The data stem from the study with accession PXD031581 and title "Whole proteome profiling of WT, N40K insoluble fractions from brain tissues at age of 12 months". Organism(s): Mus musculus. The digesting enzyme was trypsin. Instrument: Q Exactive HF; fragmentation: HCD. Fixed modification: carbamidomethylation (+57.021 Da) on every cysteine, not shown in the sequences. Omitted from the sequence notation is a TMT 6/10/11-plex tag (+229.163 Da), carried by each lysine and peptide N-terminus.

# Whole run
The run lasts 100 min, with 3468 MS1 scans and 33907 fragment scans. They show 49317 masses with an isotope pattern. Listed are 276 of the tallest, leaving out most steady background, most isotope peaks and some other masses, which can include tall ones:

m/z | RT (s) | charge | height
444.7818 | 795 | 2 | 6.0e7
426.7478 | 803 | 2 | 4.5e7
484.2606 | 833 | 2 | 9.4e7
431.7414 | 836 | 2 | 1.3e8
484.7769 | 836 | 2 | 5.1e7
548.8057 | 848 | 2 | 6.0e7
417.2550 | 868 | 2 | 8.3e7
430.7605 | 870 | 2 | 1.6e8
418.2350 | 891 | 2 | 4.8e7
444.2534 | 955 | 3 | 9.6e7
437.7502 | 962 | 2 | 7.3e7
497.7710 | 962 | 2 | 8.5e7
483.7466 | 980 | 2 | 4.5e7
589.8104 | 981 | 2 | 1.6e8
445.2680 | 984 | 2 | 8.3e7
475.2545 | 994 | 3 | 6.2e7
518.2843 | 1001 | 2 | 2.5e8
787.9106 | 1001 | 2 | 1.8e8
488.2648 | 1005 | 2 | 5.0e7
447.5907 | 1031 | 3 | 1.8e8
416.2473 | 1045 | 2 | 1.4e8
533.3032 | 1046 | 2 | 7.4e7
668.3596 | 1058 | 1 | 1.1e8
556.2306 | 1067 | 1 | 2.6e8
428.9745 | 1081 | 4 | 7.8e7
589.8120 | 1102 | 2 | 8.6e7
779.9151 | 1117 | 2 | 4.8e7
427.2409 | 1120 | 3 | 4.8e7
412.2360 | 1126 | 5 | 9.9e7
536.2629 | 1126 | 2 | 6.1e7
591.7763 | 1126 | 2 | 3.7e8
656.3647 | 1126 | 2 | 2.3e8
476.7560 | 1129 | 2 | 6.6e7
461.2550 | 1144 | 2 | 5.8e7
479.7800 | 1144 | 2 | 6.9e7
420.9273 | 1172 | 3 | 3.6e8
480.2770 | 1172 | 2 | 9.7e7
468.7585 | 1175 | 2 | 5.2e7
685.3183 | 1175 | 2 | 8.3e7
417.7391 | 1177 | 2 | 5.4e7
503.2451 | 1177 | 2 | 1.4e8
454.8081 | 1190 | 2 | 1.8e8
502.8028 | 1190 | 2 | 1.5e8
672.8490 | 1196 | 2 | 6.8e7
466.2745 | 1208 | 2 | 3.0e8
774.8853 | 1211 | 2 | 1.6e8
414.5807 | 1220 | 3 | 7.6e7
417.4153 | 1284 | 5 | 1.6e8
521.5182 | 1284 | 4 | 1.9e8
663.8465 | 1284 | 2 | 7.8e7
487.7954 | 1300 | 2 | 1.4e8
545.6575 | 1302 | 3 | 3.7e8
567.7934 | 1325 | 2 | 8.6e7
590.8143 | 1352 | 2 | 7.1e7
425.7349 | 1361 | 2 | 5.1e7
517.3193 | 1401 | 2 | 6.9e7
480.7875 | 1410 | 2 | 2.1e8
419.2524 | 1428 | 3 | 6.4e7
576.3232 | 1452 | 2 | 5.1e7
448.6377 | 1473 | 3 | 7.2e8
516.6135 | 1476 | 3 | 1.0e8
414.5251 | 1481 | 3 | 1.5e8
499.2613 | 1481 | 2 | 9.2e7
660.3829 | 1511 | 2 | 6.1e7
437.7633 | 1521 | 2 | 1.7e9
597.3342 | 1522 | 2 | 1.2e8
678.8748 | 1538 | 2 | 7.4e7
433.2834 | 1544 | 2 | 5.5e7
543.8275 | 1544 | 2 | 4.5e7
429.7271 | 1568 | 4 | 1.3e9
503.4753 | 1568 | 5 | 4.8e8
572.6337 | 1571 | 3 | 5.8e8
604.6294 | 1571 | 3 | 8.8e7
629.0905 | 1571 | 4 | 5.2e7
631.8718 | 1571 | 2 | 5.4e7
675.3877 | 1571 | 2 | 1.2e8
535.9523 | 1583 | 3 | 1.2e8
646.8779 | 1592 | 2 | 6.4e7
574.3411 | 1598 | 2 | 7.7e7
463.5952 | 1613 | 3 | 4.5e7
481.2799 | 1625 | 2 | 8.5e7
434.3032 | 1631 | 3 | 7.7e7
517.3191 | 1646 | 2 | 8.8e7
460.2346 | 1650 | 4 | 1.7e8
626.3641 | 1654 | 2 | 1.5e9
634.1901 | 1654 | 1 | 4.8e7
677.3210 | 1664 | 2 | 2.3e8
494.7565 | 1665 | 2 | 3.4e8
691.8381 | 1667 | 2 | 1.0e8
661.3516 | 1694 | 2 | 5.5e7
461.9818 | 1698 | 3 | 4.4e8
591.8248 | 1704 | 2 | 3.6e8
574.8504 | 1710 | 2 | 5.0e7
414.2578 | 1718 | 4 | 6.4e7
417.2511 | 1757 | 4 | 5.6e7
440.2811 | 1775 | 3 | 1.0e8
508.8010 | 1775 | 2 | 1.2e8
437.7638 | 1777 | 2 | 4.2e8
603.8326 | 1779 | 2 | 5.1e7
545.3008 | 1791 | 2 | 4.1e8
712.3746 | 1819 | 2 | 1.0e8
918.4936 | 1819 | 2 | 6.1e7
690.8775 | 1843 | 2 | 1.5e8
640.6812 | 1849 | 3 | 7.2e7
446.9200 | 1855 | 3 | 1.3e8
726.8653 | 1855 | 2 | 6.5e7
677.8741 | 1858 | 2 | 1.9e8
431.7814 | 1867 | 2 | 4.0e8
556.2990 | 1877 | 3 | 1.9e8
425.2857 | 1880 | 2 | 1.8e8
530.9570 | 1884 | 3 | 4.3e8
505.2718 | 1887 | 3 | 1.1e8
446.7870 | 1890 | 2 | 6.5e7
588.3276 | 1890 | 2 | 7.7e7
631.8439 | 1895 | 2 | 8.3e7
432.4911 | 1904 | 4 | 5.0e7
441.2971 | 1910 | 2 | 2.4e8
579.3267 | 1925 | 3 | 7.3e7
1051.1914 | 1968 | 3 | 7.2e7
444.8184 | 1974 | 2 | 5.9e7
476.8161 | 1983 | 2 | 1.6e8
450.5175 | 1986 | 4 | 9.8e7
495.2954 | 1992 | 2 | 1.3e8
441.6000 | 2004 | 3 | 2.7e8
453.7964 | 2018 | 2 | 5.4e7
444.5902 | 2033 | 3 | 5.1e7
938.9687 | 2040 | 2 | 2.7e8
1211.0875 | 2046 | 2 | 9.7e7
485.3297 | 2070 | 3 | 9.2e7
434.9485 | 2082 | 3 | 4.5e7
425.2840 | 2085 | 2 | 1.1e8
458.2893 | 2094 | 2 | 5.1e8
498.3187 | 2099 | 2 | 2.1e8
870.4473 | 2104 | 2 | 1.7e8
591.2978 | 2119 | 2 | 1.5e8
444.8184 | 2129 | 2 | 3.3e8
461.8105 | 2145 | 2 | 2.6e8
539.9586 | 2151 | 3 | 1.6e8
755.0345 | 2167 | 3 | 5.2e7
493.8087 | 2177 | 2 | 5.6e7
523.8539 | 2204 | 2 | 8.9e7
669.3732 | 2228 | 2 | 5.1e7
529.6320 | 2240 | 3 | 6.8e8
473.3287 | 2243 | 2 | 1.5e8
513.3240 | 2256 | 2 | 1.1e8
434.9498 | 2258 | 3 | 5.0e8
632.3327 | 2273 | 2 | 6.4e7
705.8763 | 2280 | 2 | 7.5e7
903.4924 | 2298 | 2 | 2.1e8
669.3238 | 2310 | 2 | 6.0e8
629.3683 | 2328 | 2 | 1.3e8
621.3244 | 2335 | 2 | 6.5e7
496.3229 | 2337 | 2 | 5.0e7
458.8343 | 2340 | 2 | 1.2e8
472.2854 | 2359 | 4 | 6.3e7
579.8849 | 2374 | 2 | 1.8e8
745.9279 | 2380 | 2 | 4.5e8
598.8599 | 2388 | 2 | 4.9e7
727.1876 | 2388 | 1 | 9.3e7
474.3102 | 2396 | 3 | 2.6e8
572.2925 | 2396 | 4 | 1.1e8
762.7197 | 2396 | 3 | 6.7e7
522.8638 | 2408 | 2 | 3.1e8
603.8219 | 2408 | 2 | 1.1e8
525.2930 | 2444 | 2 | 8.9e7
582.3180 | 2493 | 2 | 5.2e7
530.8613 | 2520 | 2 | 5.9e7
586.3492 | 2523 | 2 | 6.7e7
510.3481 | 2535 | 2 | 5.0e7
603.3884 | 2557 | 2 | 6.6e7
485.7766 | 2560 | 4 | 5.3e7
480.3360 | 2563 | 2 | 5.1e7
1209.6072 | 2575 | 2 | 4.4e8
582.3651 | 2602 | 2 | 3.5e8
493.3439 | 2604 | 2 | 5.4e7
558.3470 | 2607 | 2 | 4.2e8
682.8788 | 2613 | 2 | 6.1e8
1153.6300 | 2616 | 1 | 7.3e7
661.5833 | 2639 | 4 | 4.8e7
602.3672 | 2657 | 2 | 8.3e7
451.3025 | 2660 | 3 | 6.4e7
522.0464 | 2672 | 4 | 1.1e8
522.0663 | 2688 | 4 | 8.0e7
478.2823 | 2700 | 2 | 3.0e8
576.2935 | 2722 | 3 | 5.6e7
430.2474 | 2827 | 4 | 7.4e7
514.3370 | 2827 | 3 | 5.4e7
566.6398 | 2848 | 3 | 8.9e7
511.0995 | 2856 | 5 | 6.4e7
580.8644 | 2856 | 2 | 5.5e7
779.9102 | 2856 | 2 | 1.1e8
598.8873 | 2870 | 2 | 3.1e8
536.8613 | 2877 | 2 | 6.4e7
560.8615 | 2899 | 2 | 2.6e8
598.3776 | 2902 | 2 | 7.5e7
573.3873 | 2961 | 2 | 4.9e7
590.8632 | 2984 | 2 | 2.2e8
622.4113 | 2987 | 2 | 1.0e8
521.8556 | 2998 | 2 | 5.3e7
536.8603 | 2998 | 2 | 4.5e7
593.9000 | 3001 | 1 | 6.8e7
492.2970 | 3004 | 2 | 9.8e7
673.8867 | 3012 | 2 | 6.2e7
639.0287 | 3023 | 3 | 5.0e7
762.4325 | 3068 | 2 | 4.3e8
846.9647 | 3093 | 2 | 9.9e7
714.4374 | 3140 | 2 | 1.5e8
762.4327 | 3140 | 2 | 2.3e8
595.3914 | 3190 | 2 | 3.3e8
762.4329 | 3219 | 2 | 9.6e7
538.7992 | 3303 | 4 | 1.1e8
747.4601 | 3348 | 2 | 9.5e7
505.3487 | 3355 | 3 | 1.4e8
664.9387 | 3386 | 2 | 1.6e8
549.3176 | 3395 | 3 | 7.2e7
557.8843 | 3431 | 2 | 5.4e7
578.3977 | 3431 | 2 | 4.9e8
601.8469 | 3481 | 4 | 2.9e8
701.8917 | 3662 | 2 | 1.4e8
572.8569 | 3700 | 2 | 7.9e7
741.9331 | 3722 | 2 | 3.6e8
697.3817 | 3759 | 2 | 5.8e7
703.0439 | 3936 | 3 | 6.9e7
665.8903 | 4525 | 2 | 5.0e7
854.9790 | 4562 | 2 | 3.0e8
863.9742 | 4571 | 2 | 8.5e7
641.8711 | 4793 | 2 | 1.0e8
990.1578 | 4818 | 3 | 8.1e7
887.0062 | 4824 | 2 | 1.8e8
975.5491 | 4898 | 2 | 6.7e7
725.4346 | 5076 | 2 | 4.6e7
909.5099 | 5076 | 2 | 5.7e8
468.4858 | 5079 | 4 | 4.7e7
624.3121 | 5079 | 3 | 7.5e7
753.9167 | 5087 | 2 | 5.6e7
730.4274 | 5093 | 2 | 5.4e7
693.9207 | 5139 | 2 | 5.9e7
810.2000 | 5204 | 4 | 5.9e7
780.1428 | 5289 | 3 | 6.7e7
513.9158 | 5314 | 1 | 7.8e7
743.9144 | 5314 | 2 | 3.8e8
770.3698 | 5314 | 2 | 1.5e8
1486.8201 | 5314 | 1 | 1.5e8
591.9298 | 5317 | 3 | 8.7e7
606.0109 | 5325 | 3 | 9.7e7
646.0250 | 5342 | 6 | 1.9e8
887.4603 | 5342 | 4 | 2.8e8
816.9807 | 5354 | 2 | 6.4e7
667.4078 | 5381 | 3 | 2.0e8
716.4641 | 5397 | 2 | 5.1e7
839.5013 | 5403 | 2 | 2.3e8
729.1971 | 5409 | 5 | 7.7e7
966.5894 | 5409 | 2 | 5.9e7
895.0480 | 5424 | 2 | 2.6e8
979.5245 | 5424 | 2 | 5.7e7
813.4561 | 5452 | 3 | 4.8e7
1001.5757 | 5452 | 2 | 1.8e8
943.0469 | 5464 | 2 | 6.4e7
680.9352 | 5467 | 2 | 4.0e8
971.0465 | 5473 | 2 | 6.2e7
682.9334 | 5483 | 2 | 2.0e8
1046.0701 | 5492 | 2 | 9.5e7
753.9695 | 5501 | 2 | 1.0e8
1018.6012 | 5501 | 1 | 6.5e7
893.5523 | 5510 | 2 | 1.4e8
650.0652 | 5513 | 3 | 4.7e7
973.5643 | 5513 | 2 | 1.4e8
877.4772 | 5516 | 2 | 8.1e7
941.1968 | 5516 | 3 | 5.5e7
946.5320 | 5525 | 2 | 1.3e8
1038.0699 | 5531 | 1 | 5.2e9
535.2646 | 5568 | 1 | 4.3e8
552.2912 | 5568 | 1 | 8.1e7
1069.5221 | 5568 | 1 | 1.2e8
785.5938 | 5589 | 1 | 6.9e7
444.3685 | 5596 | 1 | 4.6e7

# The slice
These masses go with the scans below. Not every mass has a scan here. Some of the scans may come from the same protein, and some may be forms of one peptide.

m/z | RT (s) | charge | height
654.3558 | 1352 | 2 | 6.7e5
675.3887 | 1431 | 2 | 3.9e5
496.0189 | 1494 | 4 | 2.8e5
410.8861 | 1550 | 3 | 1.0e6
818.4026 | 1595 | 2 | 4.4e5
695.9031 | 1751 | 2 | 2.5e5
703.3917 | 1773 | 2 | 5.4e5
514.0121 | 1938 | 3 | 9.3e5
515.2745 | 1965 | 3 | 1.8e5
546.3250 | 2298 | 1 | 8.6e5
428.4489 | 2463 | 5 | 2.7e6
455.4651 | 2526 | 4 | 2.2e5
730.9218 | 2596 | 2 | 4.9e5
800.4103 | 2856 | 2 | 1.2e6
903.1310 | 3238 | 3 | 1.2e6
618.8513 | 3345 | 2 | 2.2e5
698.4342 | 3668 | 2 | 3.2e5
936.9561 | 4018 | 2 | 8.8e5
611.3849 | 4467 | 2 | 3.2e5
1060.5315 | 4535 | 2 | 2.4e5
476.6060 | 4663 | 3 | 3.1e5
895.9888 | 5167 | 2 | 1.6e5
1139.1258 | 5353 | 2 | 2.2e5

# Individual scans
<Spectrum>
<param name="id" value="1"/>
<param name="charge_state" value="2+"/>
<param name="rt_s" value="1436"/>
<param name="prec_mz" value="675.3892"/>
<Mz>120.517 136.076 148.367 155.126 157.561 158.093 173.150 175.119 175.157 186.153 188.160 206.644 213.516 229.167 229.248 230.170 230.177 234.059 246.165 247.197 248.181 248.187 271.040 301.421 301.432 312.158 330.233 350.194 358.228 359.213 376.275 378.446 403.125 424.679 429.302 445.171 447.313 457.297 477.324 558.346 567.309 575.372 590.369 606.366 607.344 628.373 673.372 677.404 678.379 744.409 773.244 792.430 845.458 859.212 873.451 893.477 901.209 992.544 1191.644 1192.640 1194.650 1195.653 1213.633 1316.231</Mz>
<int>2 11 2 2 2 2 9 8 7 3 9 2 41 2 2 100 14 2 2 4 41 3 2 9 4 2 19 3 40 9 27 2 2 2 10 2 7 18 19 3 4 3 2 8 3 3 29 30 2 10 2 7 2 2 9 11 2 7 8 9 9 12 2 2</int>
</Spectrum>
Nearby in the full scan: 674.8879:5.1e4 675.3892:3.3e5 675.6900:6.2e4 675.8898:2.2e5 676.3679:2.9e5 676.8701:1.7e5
Match: QVTDAETK, almost certain
Peak labels: 376.275 y1, 477.324 y2, 606.366 y3, 677.404 y4, 792.430 y5, 893.477 y6, 992.544 y7, 358.228 b1, 457.297 b2, 558.346 b3, 673.372 b4, 744.409 b5, 873.451 b6, 330.233 a1, 429.302 a2, 845.458 a6, 230.170 cleaved tag

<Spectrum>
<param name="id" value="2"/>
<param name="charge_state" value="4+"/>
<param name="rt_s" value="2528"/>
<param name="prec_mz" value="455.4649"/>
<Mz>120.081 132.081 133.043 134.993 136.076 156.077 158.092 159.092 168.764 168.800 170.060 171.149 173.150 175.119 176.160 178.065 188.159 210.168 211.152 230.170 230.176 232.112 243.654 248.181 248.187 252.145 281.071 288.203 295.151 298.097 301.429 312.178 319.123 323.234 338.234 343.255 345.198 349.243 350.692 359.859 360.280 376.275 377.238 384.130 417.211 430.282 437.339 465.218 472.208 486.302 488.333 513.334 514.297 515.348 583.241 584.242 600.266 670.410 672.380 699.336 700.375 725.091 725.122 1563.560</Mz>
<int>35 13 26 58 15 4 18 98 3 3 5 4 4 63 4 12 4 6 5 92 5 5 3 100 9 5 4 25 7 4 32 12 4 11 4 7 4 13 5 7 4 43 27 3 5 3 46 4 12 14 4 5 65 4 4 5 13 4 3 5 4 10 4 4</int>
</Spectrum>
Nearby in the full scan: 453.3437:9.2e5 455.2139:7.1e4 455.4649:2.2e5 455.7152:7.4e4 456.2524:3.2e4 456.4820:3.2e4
Match: FHWCCVVQCHR as its M+1 isotope, almost certain
Peak labels: 175.119 y1, 312.178 y2, 472.208 y3, 600.266 y4, 699.336 y5, 377.238 b1, 514.297 b2, 700.375 b3, 350.692 b3^2, 158.092 y1-NH3, 295.151 y2-NH3, 583.241 y4-NH3, 349.243 a1, 486.302 a2, 672.380 a3, 120.081 immonium F, 133.043 immonium C(cam), 159.092 immonium W, 230.170 cleaved tag, 584.242 y4-NH3 M+1

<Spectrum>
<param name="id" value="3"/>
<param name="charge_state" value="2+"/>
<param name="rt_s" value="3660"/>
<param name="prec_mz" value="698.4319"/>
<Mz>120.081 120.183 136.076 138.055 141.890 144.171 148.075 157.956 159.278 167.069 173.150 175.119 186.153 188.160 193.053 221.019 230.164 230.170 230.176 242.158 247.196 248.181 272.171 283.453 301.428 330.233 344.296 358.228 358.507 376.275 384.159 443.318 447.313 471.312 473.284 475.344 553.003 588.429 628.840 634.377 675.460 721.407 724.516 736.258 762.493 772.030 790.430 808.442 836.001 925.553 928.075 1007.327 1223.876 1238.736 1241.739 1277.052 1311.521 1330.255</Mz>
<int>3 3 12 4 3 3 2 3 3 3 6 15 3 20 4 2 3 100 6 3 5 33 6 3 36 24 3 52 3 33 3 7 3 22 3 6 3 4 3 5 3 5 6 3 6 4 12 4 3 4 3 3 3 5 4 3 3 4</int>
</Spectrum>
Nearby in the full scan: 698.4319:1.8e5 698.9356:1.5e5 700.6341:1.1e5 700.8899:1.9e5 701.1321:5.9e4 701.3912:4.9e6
Match: QLYSSLVK, almost certain
Peak labels: 376.275 y1, 475.344 y2, 588.429 y3, 675.460 y4, 762.493 y5, 925.553 y6, 358.228 b1, 471.312 b2, 634.377 b3, 721.407 b4, 808.442 b5, 790.430 b5-H2O, 330.233 a1, 443.318 a2, 136.076 immonium Y, 230.170 cleaved tag

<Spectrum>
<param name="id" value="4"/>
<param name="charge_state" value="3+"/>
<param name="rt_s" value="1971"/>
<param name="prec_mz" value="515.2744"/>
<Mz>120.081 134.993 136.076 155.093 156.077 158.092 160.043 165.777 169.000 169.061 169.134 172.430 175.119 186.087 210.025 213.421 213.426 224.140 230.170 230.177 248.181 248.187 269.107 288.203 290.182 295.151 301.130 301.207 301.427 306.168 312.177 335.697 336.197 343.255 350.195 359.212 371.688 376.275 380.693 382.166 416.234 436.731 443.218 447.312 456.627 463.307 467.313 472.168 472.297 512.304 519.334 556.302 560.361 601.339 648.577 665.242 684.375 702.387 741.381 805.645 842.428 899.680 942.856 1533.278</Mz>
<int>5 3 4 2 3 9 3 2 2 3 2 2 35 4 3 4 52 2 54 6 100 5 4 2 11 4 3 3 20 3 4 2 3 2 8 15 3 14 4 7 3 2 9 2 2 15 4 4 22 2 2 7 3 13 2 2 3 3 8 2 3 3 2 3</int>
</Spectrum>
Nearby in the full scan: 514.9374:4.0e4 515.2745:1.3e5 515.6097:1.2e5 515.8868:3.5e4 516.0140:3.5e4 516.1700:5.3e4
Match: ELETTGQIMHR, almost certain
Peak labels: 175.119 y1, 312.177 y2, 443.218 y3, 556.302 y4, 741.381 y6, 842.428 y7, 359.212 b1, 472.297 b2, 601.339 b3, 702.387 b4, 158.092 y1-NH3, 295.151 y2-NH3, 684.375 b4-H2O, 230.170 cleaved tag

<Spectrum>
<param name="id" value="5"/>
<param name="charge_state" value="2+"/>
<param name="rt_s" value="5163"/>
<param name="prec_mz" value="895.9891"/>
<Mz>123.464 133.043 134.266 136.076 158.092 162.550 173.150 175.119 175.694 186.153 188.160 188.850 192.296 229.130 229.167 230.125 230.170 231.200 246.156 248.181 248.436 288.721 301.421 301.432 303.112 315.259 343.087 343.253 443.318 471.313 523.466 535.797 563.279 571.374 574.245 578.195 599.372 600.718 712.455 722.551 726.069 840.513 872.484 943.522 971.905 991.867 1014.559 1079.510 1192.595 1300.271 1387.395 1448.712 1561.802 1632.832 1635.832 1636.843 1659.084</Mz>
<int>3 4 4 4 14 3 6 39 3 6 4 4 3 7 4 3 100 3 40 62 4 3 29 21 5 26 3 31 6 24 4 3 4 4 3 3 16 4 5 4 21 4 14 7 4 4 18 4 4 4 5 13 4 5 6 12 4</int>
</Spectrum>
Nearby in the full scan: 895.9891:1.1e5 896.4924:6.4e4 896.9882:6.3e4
Match: LQQLCAALTSTEAR, almost certain
Peak labels: 175.119 y1, 246.156 y2, 563.279 y5, 1079.510 y10, 1192.595 y11, 1448.712 y13, 343.253 b1, 471.313 b2, 599.372 b3, 712.455 b4, 872.484 b5, 943.522 b6, 1014.559 b7, 158.092 y1-NH3, 229.130 y2-NH3, 315.259 a1, 443.318 a2, 571.374 a3, 303.112 internal CAA, 133.043 immonium C(cam), 230.170 cleaved tag

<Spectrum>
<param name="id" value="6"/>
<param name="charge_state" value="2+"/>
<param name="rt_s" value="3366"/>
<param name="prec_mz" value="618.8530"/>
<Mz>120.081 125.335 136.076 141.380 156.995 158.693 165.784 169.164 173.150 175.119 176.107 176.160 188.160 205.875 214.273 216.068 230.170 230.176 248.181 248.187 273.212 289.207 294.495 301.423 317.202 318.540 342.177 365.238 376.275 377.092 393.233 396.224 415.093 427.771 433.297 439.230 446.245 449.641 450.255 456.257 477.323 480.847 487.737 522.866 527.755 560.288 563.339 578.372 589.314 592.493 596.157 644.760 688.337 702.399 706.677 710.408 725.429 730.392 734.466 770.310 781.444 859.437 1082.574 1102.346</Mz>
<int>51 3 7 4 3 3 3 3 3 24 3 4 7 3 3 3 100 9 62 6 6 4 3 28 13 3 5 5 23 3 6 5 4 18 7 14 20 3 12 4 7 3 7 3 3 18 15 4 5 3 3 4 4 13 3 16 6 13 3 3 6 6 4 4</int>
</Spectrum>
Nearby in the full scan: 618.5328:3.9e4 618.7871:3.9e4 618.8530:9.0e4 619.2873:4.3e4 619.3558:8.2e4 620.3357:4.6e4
Match: YGIFAPPSR, almost certain
Peak labels: 175.119 y1, 456.257 y4, 393.233 b1, 450.255 b2, 563.339 b3, 710.408 b4, 781.444 b5, 342.177 y3-NH3, 439.230 y4-NH3, 365.238 a1, 120.081 immonium F, 136.076 immonium Y, 230.170 cleaved tag

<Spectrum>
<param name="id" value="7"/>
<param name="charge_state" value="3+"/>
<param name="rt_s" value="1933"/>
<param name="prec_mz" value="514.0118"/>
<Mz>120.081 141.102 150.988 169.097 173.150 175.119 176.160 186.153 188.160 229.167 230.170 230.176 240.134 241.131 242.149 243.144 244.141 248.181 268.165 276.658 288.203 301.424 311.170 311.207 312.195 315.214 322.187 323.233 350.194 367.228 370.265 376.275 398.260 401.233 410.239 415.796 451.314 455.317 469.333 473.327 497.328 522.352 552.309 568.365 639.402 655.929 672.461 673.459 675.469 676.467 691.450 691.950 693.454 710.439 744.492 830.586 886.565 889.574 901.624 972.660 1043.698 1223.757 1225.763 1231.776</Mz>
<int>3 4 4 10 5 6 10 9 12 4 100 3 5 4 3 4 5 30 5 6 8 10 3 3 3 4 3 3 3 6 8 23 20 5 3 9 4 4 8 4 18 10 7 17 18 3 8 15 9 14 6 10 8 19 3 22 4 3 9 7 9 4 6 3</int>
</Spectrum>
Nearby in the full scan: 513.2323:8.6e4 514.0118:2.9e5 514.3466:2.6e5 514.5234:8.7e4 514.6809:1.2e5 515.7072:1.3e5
Match: PAVAAAPKK, almost certain
Peak labels: 376.275 y1, 830.586 y3, 415.796 y3^2, 901.624 y4, 451.314 y4^2, 972.660 y5, 1043.698 y6, 522.352 y6^2, 398.260 b2, 497.328 b3, 568.365 b4, 639.402 b5, 710.439 b6, 370.265 a2, 469.333 a3, 240.134 internal AAP, 242.149 internal AVA, 311.170 internal AAAP, 230.170 cleaved tag

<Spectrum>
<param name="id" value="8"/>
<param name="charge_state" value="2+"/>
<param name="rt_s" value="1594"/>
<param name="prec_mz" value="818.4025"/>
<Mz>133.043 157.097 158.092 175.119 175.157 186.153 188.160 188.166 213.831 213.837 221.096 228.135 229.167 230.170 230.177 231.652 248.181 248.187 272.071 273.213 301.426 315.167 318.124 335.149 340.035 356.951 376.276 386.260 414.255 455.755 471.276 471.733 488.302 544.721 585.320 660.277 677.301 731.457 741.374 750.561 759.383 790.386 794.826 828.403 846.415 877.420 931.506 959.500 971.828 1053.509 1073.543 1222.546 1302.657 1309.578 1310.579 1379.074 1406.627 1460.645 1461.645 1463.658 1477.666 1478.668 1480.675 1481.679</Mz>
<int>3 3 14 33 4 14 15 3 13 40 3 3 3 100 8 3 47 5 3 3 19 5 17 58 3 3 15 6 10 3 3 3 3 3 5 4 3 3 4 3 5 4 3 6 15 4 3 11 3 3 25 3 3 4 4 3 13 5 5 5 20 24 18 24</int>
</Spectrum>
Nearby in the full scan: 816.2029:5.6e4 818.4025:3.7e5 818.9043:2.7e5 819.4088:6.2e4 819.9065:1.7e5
Match: PSGNSSSLNVECR, almost certain
Peak labels: 175.119 y1, 335.149 y2, 677.301 y5, 790.386 y6, 877.420 y7, 1222.546 y11, 1309.578 y12, 414.255 b2, 471.276 b3, 585.320 b4, 759.383 b6, 846.415 b7, 959.500 b8, 1073.543 b9, 158.092 y1-NH3, 318.124 y2-NH3, 660.277 y5-NH3, 741.374 b6-H2O, 828.403 b7-H2O, 386.260 a2, 931.506 a8, 315.167 internal SLN, 133.043 immonium C(cam), 230.170 cleaved tag, 1310.579 y12 M+1

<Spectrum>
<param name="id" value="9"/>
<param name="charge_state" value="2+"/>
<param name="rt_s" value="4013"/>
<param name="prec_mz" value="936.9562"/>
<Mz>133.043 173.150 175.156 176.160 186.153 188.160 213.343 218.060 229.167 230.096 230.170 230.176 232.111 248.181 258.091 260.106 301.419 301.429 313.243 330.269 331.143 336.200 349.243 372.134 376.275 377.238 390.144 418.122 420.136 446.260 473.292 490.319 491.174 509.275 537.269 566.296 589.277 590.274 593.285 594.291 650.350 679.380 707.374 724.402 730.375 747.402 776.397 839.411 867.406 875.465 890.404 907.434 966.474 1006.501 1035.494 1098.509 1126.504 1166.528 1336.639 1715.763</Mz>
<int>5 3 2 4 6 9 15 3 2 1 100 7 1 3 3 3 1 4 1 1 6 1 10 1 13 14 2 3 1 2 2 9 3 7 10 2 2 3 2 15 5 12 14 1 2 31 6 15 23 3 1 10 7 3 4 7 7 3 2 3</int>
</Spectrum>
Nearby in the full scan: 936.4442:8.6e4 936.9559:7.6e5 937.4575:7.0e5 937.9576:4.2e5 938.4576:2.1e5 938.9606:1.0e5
Match: FCGLCVCPCNK, almost certain
Peak labels: 376.275 y1, 490.319 y2, 650.350 y3, 747.402 y4, 907.434 y5, 1006.501 y6, 1166.528 y7, 1336.639 y9, 377.238 b1, 537.269 b2, 594.291 b3, 707.374 b4, 867.406 b5, 966.474 b6, 1126.504 b7, 473.292 y2-NH3, 730.375 y4-NH3, 890.404 y5-NH3, 349.243 a1, 509.275 a2, 566.296 a3, 679.380 a4, 839.411 a5, 1098.509 a7, 218.060 internal CG, 230.096 internal CP-CO, 232.111 internal CV-CO, 258.091 internal CP, 260.106 internal CV, 331.143 internal CGL, 372.134 internal PCN, 418.122 internal CPC, 420.136 internal CVC, 491.174 internal CGLC, 133.043 immonium C(cam), 230.170 cleaved tag

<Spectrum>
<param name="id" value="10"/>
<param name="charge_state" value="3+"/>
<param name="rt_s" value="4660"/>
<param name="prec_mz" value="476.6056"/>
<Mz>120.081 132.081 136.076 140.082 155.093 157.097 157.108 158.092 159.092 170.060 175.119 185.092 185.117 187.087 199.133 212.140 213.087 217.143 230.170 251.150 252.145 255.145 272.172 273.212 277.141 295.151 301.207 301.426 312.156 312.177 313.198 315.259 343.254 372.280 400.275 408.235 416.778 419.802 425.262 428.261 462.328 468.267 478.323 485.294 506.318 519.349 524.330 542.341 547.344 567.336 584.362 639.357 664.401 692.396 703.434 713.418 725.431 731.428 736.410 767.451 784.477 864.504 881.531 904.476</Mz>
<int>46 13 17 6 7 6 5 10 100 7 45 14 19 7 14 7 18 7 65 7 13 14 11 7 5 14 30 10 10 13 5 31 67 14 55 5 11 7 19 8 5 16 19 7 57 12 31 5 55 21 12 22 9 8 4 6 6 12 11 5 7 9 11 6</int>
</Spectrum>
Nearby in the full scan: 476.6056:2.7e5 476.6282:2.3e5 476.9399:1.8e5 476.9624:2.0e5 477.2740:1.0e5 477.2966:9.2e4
Match: IYWPDVIHR, almost certain
Peak labels: 175.119 y1, 312.177 y2, 425.262 y3, 524.330 y4, 639.357 y5, 736.410 y6, 343.254 b1, 506.318 b2, 692.396 b3, 904.476 b5, 157.108 y1-H2O, 158.092 y1-NH3, 295.151 y2-NH3, 408.235 y3-NH3, 315.259 a1, 478.323 a2, 664.401 a3, 185.092 internal PD-CO, 213.087 internal PD, 251.150 internal IH, 312.156 internal PDV, 136.076 immonium Y, 159.092 immonium W, 230.170 cleaved tag

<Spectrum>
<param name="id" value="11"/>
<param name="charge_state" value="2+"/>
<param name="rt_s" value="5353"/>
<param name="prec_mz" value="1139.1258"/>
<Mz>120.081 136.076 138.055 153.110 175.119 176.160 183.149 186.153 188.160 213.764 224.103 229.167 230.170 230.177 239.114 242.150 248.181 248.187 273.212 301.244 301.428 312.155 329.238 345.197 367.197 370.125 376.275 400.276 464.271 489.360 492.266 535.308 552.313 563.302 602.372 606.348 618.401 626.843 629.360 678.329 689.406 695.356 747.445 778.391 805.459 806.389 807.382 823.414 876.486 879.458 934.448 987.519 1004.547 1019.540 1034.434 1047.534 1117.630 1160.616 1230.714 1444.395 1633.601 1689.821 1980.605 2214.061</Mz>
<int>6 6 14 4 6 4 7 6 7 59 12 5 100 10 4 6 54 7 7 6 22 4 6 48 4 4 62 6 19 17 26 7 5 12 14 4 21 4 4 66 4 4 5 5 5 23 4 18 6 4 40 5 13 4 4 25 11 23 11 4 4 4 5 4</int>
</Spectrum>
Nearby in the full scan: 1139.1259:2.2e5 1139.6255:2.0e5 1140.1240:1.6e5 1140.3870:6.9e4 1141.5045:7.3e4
Match: DFADQQLLIQEEEIK, almost certain
Peak labels: 376.275 y1, 489.360 y2, 618.401 y3, 747.445 y4, 876.486 y5, 1004.547 y6, 1117.630 y7, 1230.714 y8, 345.197 b1, 492.266 b2, 563.302 b3, 678.329 b4, 806.389 b5, 934.448 b6, 1047.534 b7, 1160.616 b8, 987.519 y6-NH3, 464.271 a2, 535.308 a3, 778.391 a5, 1019.540 a7, 242.150 internal QL, 120.081 immonium F, 230.170 cleaved tag

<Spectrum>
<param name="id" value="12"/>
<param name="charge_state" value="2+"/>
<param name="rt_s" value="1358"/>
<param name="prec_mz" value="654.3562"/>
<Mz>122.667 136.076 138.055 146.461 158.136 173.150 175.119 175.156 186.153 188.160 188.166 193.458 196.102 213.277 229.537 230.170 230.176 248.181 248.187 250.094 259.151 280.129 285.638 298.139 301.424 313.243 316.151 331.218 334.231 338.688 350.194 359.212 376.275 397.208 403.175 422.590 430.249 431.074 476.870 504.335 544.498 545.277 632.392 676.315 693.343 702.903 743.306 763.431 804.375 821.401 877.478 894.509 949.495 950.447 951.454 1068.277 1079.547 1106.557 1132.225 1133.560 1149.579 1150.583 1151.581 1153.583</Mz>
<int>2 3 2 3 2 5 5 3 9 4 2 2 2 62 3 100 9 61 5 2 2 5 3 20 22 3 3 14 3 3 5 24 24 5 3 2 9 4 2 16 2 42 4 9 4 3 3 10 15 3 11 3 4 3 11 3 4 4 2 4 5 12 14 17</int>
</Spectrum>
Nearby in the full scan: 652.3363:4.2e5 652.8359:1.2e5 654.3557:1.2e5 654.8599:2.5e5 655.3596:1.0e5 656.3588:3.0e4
Match: EADMQQK, almost certain
Peak labels: 376.275 y1, 504.335 y2, 632.392 y3, 763.431 y4, 949.495 y6, 359.212 b1, 430.249 b2, 545.277 b3, 676.315 b4, 804.375 b5, 331.218 a1, 230.170 cleaved tag

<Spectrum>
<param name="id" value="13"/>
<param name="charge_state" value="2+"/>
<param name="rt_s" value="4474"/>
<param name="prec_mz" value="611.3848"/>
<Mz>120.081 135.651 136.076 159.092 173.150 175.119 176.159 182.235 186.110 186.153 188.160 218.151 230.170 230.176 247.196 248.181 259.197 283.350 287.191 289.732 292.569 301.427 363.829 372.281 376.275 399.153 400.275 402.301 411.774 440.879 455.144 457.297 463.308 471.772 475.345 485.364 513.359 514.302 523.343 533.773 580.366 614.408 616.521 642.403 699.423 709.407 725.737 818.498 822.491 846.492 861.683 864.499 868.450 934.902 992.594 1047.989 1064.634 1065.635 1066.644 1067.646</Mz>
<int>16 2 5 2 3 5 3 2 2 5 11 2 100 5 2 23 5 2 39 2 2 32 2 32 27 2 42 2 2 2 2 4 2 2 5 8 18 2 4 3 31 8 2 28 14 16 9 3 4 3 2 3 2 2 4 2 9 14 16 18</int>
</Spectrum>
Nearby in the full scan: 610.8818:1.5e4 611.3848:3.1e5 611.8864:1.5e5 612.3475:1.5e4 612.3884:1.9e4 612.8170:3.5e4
Match: GLLEGFK, almost certain
Peak labels: 376.275 y1, 523.343 y2, 580.366 y3, 709.407 y4, 822.491 y5, 287.191 b1, 400.275 b2, 513.359 b3, 642.403 b4, 699.423 b5, 846.492 b6, 259.197 a1, 372.281 a2, 485.364 a3, 614.408 a4, 818.498 a6, 120.081 immonium F, 230.170 cleaved tag

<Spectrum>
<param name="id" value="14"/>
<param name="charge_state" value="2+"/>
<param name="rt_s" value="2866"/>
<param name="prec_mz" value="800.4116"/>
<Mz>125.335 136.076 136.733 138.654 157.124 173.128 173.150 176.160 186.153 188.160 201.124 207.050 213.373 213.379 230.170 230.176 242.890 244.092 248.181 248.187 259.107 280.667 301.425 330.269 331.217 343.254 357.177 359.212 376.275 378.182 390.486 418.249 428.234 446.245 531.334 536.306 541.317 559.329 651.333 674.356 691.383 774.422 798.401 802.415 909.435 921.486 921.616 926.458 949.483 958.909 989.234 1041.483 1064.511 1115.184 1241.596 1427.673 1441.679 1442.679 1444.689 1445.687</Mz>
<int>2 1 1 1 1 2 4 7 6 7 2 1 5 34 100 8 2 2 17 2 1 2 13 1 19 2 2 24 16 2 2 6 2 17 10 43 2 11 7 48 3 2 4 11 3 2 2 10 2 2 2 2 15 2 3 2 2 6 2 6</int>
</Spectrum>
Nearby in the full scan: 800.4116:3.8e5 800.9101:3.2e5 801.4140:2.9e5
Match: ESLDQFDCK, almost certain
Peak labels: 376.275 y1, 536.306 y2, 651.333 y3, 798.401 y4, 926.458 y5, 1041.483 y6, 1241.596 y8, 359.212 b1, 446.245 b2, 559.329 b3, 674.356 b4, 802.415 b5, 949.483 b6, 1064.511 b7, 909.435 y5-NH3, 428.234 b2-H2O, 541.317 b3-H2O, 331.217 a1, 418.249 a2, 531.334 a3, 774.422 a5, 921.486 a6, 173.128 internal SL-CO, 201.124 internal SL, 244.092 internal DQ, 357.177 internal LDQ, 230.170 cleaved tag

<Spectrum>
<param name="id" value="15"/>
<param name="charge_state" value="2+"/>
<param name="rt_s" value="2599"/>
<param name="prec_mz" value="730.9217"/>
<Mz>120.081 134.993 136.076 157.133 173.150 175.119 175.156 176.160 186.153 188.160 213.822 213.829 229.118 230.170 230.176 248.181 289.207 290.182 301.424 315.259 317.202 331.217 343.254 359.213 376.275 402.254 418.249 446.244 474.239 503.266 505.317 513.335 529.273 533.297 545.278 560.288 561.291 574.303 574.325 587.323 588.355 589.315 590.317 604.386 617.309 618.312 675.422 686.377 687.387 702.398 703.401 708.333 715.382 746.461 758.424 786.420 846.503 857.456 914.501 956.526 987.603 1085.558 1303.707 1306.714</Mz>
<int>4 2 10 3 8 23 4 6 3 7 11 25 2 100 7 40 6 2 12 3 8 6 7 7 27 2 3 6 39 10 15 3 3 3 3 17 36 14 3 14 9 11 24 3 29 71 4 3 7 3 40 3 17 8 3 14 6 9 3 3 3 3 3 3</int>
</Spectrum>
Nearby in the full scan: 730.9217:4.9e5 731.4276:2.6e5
Match: EDLQAAVEK, almost certain
Peak labels: 376.275 y1, 505.317 y2, 604.386 y3, 675.422 y4, 746.461 y5, 987.603 y7, 359.213 b1, 474.239 b2, 587.323 b3, 715.382 b4, 786.420 b5, 857.456 b6, 956.526 b7, 1085.558 b8, 331.217 a1, 446.244 a2, 687.387 a4, 758.424 a5, 230.170 cleaved tag

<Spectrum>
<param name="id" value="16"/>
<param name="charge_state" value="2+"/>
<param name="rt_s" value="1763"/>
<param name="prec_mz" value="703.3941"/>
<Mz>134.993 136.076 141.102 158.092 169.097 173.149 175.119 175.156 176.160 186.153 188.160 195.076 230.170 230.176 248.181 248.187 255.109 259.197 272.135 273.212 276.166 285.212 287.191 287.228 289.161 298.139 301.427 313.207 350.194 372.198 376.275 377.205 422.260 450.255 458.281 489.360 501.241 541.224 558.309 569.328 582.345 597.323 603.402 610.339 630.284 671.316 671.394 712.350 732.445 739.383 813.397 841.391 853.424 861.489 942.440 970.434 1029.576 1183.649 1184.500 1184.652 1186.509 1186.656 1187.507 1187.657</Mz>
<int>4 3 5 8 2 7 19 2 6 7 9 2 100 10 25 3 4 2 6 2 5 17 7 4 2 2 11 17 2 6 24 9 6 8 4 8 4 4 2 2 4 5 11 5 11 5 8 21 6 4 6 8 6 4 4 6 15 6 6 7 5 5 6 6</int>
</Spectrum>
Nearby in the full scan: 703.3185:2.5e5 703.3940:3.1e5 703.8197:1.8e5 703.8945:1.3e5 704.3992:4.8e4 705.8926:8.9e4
Match: M(ox)PAEENLK, highly likely
Peak labels: 376.275 y1, 489.360 y2, 603.402 y3, 732.445 y4, 861.489 y5, 1029.576 y7, 377.205 b1, 610.339 b4-CH4SO, 739.383 b5-CH4SO, 853.424 b6-CH4SO, 671.394 p-CH4SO^2, 230.170 cleaved tag

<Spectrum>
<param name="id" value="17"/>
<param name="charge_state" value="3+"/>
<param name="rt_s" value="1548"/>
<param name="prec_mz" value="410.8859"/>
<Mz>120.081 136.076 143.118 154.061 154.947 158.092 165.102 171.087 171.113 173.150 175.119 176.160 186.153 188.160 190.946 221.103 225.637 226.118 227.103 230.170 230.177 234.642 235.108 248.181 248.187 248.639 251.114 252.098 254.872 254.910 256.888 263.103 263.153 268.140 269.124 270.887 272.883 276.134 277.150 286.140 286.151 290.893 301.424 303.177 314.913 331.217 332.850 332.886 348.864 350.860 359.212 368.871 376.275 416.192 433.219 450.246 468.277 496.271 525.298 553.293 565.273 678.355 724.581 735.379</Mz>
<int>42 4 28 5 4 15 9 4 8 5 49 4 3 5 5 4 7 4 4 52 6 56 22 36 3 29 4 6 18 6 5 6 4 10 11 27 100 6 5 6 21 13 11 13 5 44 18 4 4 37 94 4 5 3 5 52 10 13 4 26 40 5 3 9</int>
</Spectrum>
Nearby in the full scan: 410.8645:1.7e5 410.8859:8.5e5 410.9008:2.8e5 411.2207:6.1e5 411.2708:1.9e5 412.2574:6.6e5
Match: EHGLDFQR, almost certain
Peak labels: 175.119 y1, 303.177 y2, 450.246 y3, 565.273 y4, 678.355 y5, 735.379 y6, 359.212 b1, 496.271 b2, 248.639 b2^2, 553.293 b3, 277.150 b3^2, 158.092 y1-NH3, 286.151 y2-NH3, 433.219 y3-NH3, 331.217 a1, 468.277 a2, 525.298 a3, 143.118 internal GL-CO, 171.113 internal GL, 235.108 internal DF-CO, 263.103 internal DF, 276.134 internal FQ, 286.140 internal GLD, 120.081 immonium F, 230.170 cleaved tag

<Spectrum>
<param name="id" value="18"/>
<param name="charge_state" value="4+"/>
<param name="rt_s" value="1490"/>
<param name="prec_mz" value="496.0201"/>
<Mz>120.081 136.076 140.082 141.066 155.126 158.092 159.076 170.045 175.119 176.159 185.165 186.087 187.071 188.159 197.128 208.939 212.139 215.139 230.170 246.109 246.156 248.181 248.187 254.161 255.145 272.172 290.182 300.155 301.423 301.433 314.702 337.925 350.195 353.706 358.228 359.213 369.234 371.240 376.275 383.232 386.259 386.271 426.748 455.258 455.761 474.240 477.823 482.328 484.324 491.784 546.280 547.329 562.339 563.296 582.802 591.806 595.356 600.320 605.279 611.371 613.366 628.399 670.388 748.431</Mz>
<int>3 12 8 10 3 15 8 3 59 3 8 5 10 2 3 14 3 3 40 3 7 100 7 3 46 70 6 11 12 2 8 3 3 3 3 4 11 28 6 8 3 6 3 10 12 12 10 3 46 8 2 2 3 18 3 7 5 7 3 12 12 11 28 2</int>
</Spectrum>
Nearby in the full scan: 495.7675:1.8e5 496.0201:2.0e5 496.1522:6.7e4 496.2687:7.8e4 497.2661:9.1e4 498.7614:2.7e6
Match: RLEHSGTDGQGELVPR as its M+1 isotope, almost certain
Peak labels: 175.119 y1, 272.172 y2, 371.240 y3, 484.324 y4, 613.366 y5, 670.388 y6, 386.271 b1, 628.399 b3, 314.702 b3^2, 383.232 b4^2, 426.748 b5^2, 455.258 b6^2, 563.296 b8^2, 591.806 b9^2, 158.092 y1-NH3, 254.161 y2-H2O, 255.145 y2-NH3, 595.356 y5-H2O, 482.328 b2-NH3, 611.371 b3-NH3, 748.431 b4-NH3, 582.802 b9-H2O^2, 141.066 internal GT-H2O, 159.076 internal GT, 186.087 internal GQ, 187.071 internal GE, 197.128 internal VP, 246.109 internal SGT, 300.155 internal GEL, 230.170 cleaved tag, 455.761 b6^2 M+1

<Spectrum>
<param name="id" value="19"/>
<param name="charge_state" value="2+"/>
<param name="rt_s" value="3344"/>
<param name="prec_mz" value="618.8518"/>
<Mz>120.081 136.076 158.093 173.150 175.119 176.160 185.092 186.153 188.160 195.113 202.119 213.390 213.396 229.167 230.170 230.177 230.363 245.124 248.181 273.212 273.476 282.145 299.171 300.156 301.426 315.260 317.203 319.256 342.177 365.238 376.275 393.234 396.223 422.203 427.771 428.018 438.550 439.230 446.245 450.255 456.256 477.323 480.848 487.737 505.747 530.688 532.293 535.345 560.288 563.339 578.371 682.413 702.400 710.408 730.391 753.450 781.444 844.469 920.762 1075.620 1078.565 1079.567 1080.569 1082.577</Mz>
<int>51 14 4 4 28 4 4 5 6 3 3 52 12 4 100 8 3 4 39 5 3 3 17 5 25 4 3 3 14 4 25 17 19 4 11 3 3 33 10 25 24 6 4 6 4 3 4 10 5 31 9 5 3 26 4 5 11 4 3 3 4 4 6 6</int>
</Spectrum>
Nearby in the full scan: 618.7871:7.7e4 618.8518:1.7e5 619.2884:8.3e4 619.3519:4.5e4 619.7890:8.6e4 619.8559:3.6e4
The same precursor as scan 6 and at about the same time. Shared peaks include scan 6's b1, b2, b3, b4, b5, y1 and y4.
Match: YGIFAPPSR, almost certain
Peak labels: 175.119 y1, 456.256 y4, 844.469 y8, 393.234 b1, 450.255 b2, 563.339 b3, 710.408 b4, 781.444 b5, 158.093 y1-NH3, 245.124 y2-NH3, 342.177 y3-NH3, 439.230 y4-NH3, 365.238 a1, 535.345 a3, 682.413 a4, 753.450 a5, 282.145 internal PPS, 120.081 immonium F, 136.076 immonium Y, 230.170 cleaved tag

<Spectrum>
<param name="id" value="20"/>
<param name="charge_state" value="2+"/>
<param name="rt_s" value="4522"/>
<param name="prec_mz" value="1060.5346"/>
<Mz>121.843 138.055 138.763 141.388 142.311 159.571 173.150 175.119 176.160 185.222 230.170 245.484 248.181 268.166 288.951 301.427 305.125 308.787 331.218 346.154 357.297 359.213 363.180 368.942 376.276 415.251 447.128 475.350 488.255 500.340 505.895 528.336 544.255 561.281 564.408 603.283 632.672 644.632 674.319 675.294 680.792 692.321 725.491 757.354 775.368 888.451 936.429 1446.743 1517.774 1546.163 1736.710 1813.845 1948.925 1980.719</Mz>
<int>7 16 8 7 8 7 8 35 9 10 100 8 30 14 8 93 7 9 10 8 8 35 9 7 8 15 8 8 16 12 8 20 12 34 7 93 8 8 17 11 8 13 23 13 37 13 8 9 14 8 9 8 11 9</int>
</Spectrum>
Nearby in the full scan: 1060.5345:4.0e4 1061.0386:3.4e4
Match: EEDATLSSPAVVMPTMGR, almost certain
Peak labels: 175.119 y1, 363.180 y3, 561.281 y5, 692.321 y6, 1446.743 y14, 1517.774 y15, 359.213 b1, 488.255 b2, 603.283 b3, 674.319 b4, 775.368 b5, 888.451 b6, 346.154 y3-NH3, 544.255 y5-NH3, 675.294 y6-NH3, 757.354 b5-H2O, 331.218 a1, 268.166 internal PAV, 230.170 cleaved tag

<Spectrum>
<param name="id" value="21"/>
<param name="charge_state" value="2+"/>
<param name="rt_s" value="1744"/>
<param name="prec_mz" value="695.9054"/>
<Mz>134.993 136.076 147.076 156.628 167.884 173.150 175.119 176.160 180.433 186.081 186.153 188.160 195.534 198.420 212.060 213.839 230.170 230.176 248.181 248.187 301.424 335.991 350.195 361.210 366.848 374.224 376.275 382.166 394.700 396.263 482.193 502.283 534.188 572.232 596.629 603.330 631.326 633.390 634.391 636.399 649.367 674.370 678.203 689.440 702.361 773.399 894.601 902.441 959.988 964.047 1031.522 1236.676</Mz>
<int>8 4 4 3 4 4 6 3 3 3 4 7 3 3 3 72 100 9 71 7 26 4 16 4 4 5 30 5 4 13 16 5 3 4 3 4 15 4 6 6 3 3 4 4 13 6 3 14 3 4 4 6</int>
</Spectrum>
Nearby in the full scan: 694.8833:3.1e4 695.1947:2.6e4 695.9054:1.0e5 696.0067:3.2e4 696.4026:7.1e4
Match: SGQEAAELK, almost certain
Peak labels: 376.275 y1, 689.440 y4, 374.224 b2, 502.283 b3, 631.326 b4, 702.361 b5, 773.399 b6, 902.441 b7, 603.330 a4, 674.370 a5, 230.170 cleaved tag

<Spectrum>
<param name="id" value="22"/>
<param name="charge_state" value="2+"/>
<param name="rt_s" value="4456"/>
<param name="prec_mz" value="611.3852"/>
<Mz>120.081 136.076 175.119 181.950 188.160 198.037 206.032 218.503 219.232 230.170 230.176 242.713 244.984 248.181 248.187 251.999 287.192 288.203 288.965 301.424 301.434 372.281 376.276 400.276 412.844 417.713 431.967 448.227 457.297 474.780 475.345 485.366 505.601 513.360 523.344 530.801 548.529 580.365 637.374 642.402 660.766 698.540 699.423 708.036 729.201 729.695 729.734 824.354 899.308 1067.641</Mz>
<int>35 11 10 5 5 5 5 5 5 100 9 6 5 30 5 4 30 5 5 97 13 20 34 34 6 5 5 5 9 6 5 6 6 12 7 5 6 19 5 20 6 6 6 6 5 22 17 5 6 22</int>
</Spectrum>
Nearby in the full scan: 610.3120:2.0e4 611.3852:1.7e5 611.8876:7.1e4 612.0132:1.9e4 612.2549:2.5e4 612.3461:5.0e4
The same precursor as scan 13 and at about the same time. The peaks in common include that scan's b1, b2, b3, b4, b5, y1, y2 and y3.
Match: GLLEGFK, almost certain
Peak labels: 376.276 y1, 523.344 y2, 580.365 y3, 287.192 b1, 400.276 b2, 513.360 b3, 642.402 b4, 699.423 b5, 372.281 a2, 485.366 a3, 120.081 immonium F, 230.170 cleaved tag

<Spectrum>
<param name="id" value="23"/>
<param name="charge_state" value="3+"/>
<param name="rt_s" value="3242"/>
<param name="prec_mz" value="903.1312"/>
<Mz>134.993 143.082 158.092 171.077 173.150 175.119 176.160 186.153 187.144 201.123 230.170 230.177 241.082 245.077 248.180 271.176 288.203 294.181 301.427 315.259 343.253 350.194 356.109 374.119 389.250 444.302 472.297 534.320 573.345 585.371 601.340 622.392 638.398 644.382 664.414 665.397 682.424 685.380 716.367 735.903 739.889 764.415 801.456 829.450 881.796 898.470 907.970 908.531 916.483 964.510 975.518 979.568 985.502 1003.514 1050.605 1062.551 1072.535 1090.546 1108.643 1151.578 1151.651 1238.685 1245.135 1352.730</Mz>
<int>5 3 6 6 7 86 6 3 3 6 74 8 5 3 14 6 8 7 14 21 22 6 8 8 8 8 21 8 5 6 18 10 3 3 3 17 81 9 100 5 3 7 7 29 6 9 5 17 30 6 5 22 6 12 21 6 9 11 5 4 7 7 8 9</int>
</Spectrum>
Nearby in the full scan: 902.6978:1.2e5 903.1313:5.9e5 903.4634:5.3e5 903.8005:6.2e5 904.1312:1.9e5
Match: LEEDISSSM(ox)TNSTAASRPPVTLR, almost certain
Peak labels: 175.119 y1, 288.203 y2, 389.250 y3, 585.371 y5, 682.424 y6, 534.320 y10^2, 685.380 y13^2, 735.903 y14^2, 343.253 b1, 472.297 b2, 601.340 b3, 716.367 b4, 829.450 b5, 916.483 b6, 1003.514 b7, 1090.546 b8, 158.092 y1-NH3, 271.176 y2-NH3, 664.414 y6-H2O, 665.397 y6-NH3, 908.531 y8-NH3, 979.568 y9-NH3, 1050.605 y10-NH3, 1151.651 y11-NH3, 1238.685 y12-NH3, 1352.730 y13-NH3, 898.470 b6-H2O, 985.502 b7-H2O, 1072.535 b8-H2O, 315.259 a1, 444.302 a2, 573.345 a3, 801.456 a5, 975.518 a7, 1062.551 a8, 881.796 p-CH4SO^3, 143.082 internal AA, 201.123 internal IS, 245.077 internal ED, 294.181 internal PPV, 356.109 internal EED-H2O, 374.119 internal EED, 230.170 cleaved tag

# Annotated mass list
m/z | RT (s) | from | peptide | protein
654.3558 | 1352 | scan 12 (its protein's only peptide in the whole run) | EADMQQK | Dync1i1 (rests on one peptide)
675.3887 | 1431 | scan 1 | QVTDAETK | Bub3
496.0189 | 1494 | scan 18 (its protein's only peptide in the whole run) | RLEHSGTDGQGELVPR as its M+1 isotope | Cntrob (rests on one peptide)
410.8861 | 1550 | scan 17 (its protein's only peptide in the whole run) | EHGLDFQR | Pmvk (rests on one peptide)
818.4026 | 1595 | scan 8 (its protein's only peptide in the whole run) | PSGNSSSLNVECR | Parg (rests on one peptide)
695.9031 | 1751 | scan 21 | SGQEAAELK | Pcnt
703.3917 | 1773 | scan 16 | M(ox)PAEENLK | Snap47
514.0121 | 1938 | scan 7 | PAVAAAPKK | Cryab
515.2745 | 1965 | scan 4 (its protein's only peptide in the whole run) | ELETTGQIMHR | Nipbl (rests on one peptide)
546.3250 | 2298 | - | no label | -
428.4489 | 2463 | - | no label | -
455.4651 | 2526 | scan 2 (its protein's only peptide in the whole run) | FHWCCVVQCHR as its M+1 isotope | Wnt6 (rests on one peptide)
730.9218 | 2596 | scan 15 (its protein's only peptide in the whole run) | EDLQAAVEK | Jakmip1 (rests on one peptide)
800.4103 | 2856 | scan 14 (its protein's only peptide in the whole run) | ESLDQFDCK | Xpo5 (rests on one peptide)
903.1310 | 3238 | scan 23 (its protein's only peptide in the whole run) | LEEDISSSM(ox)TNSTAASRPPVTLR | Pcbp2 (rests on one peptide)
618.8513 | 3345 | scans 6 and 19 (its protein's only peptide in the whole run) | YGIFAPPSR | Clip4 (rests on one peptide)
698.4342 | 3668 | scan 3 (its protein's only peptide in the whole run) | QLYSSLVK | Pde4dip (rests on one peptide)
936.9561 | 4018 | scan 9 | FCGLCVCPCNK | Snap25
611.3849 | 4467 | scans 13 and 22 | GLLEGFK | Pcnt
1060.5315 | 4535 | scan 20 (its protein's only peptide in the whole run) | EEDATLSSPAVVMPTMGR | Aldh6a1 (rests on one peptide)
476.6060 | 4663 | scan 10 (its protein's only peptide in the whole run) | IYWPDVIHR | Rnaset2b (rests on one peptide)
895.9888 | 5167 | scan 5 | LQQLCAALTSTEAR | Pcnt
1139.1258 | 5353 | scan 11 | DFADQQLLIQEEEIK | Pcnt

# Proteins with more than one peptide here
- Scans 5, 11, 13, 21 and 22: 4 peptides of Pericentrin (Pcnt, P48725). These scans cover residues 194-202, 1112-1118, 1328-1342 and 2180-2193 of its 2898 residues.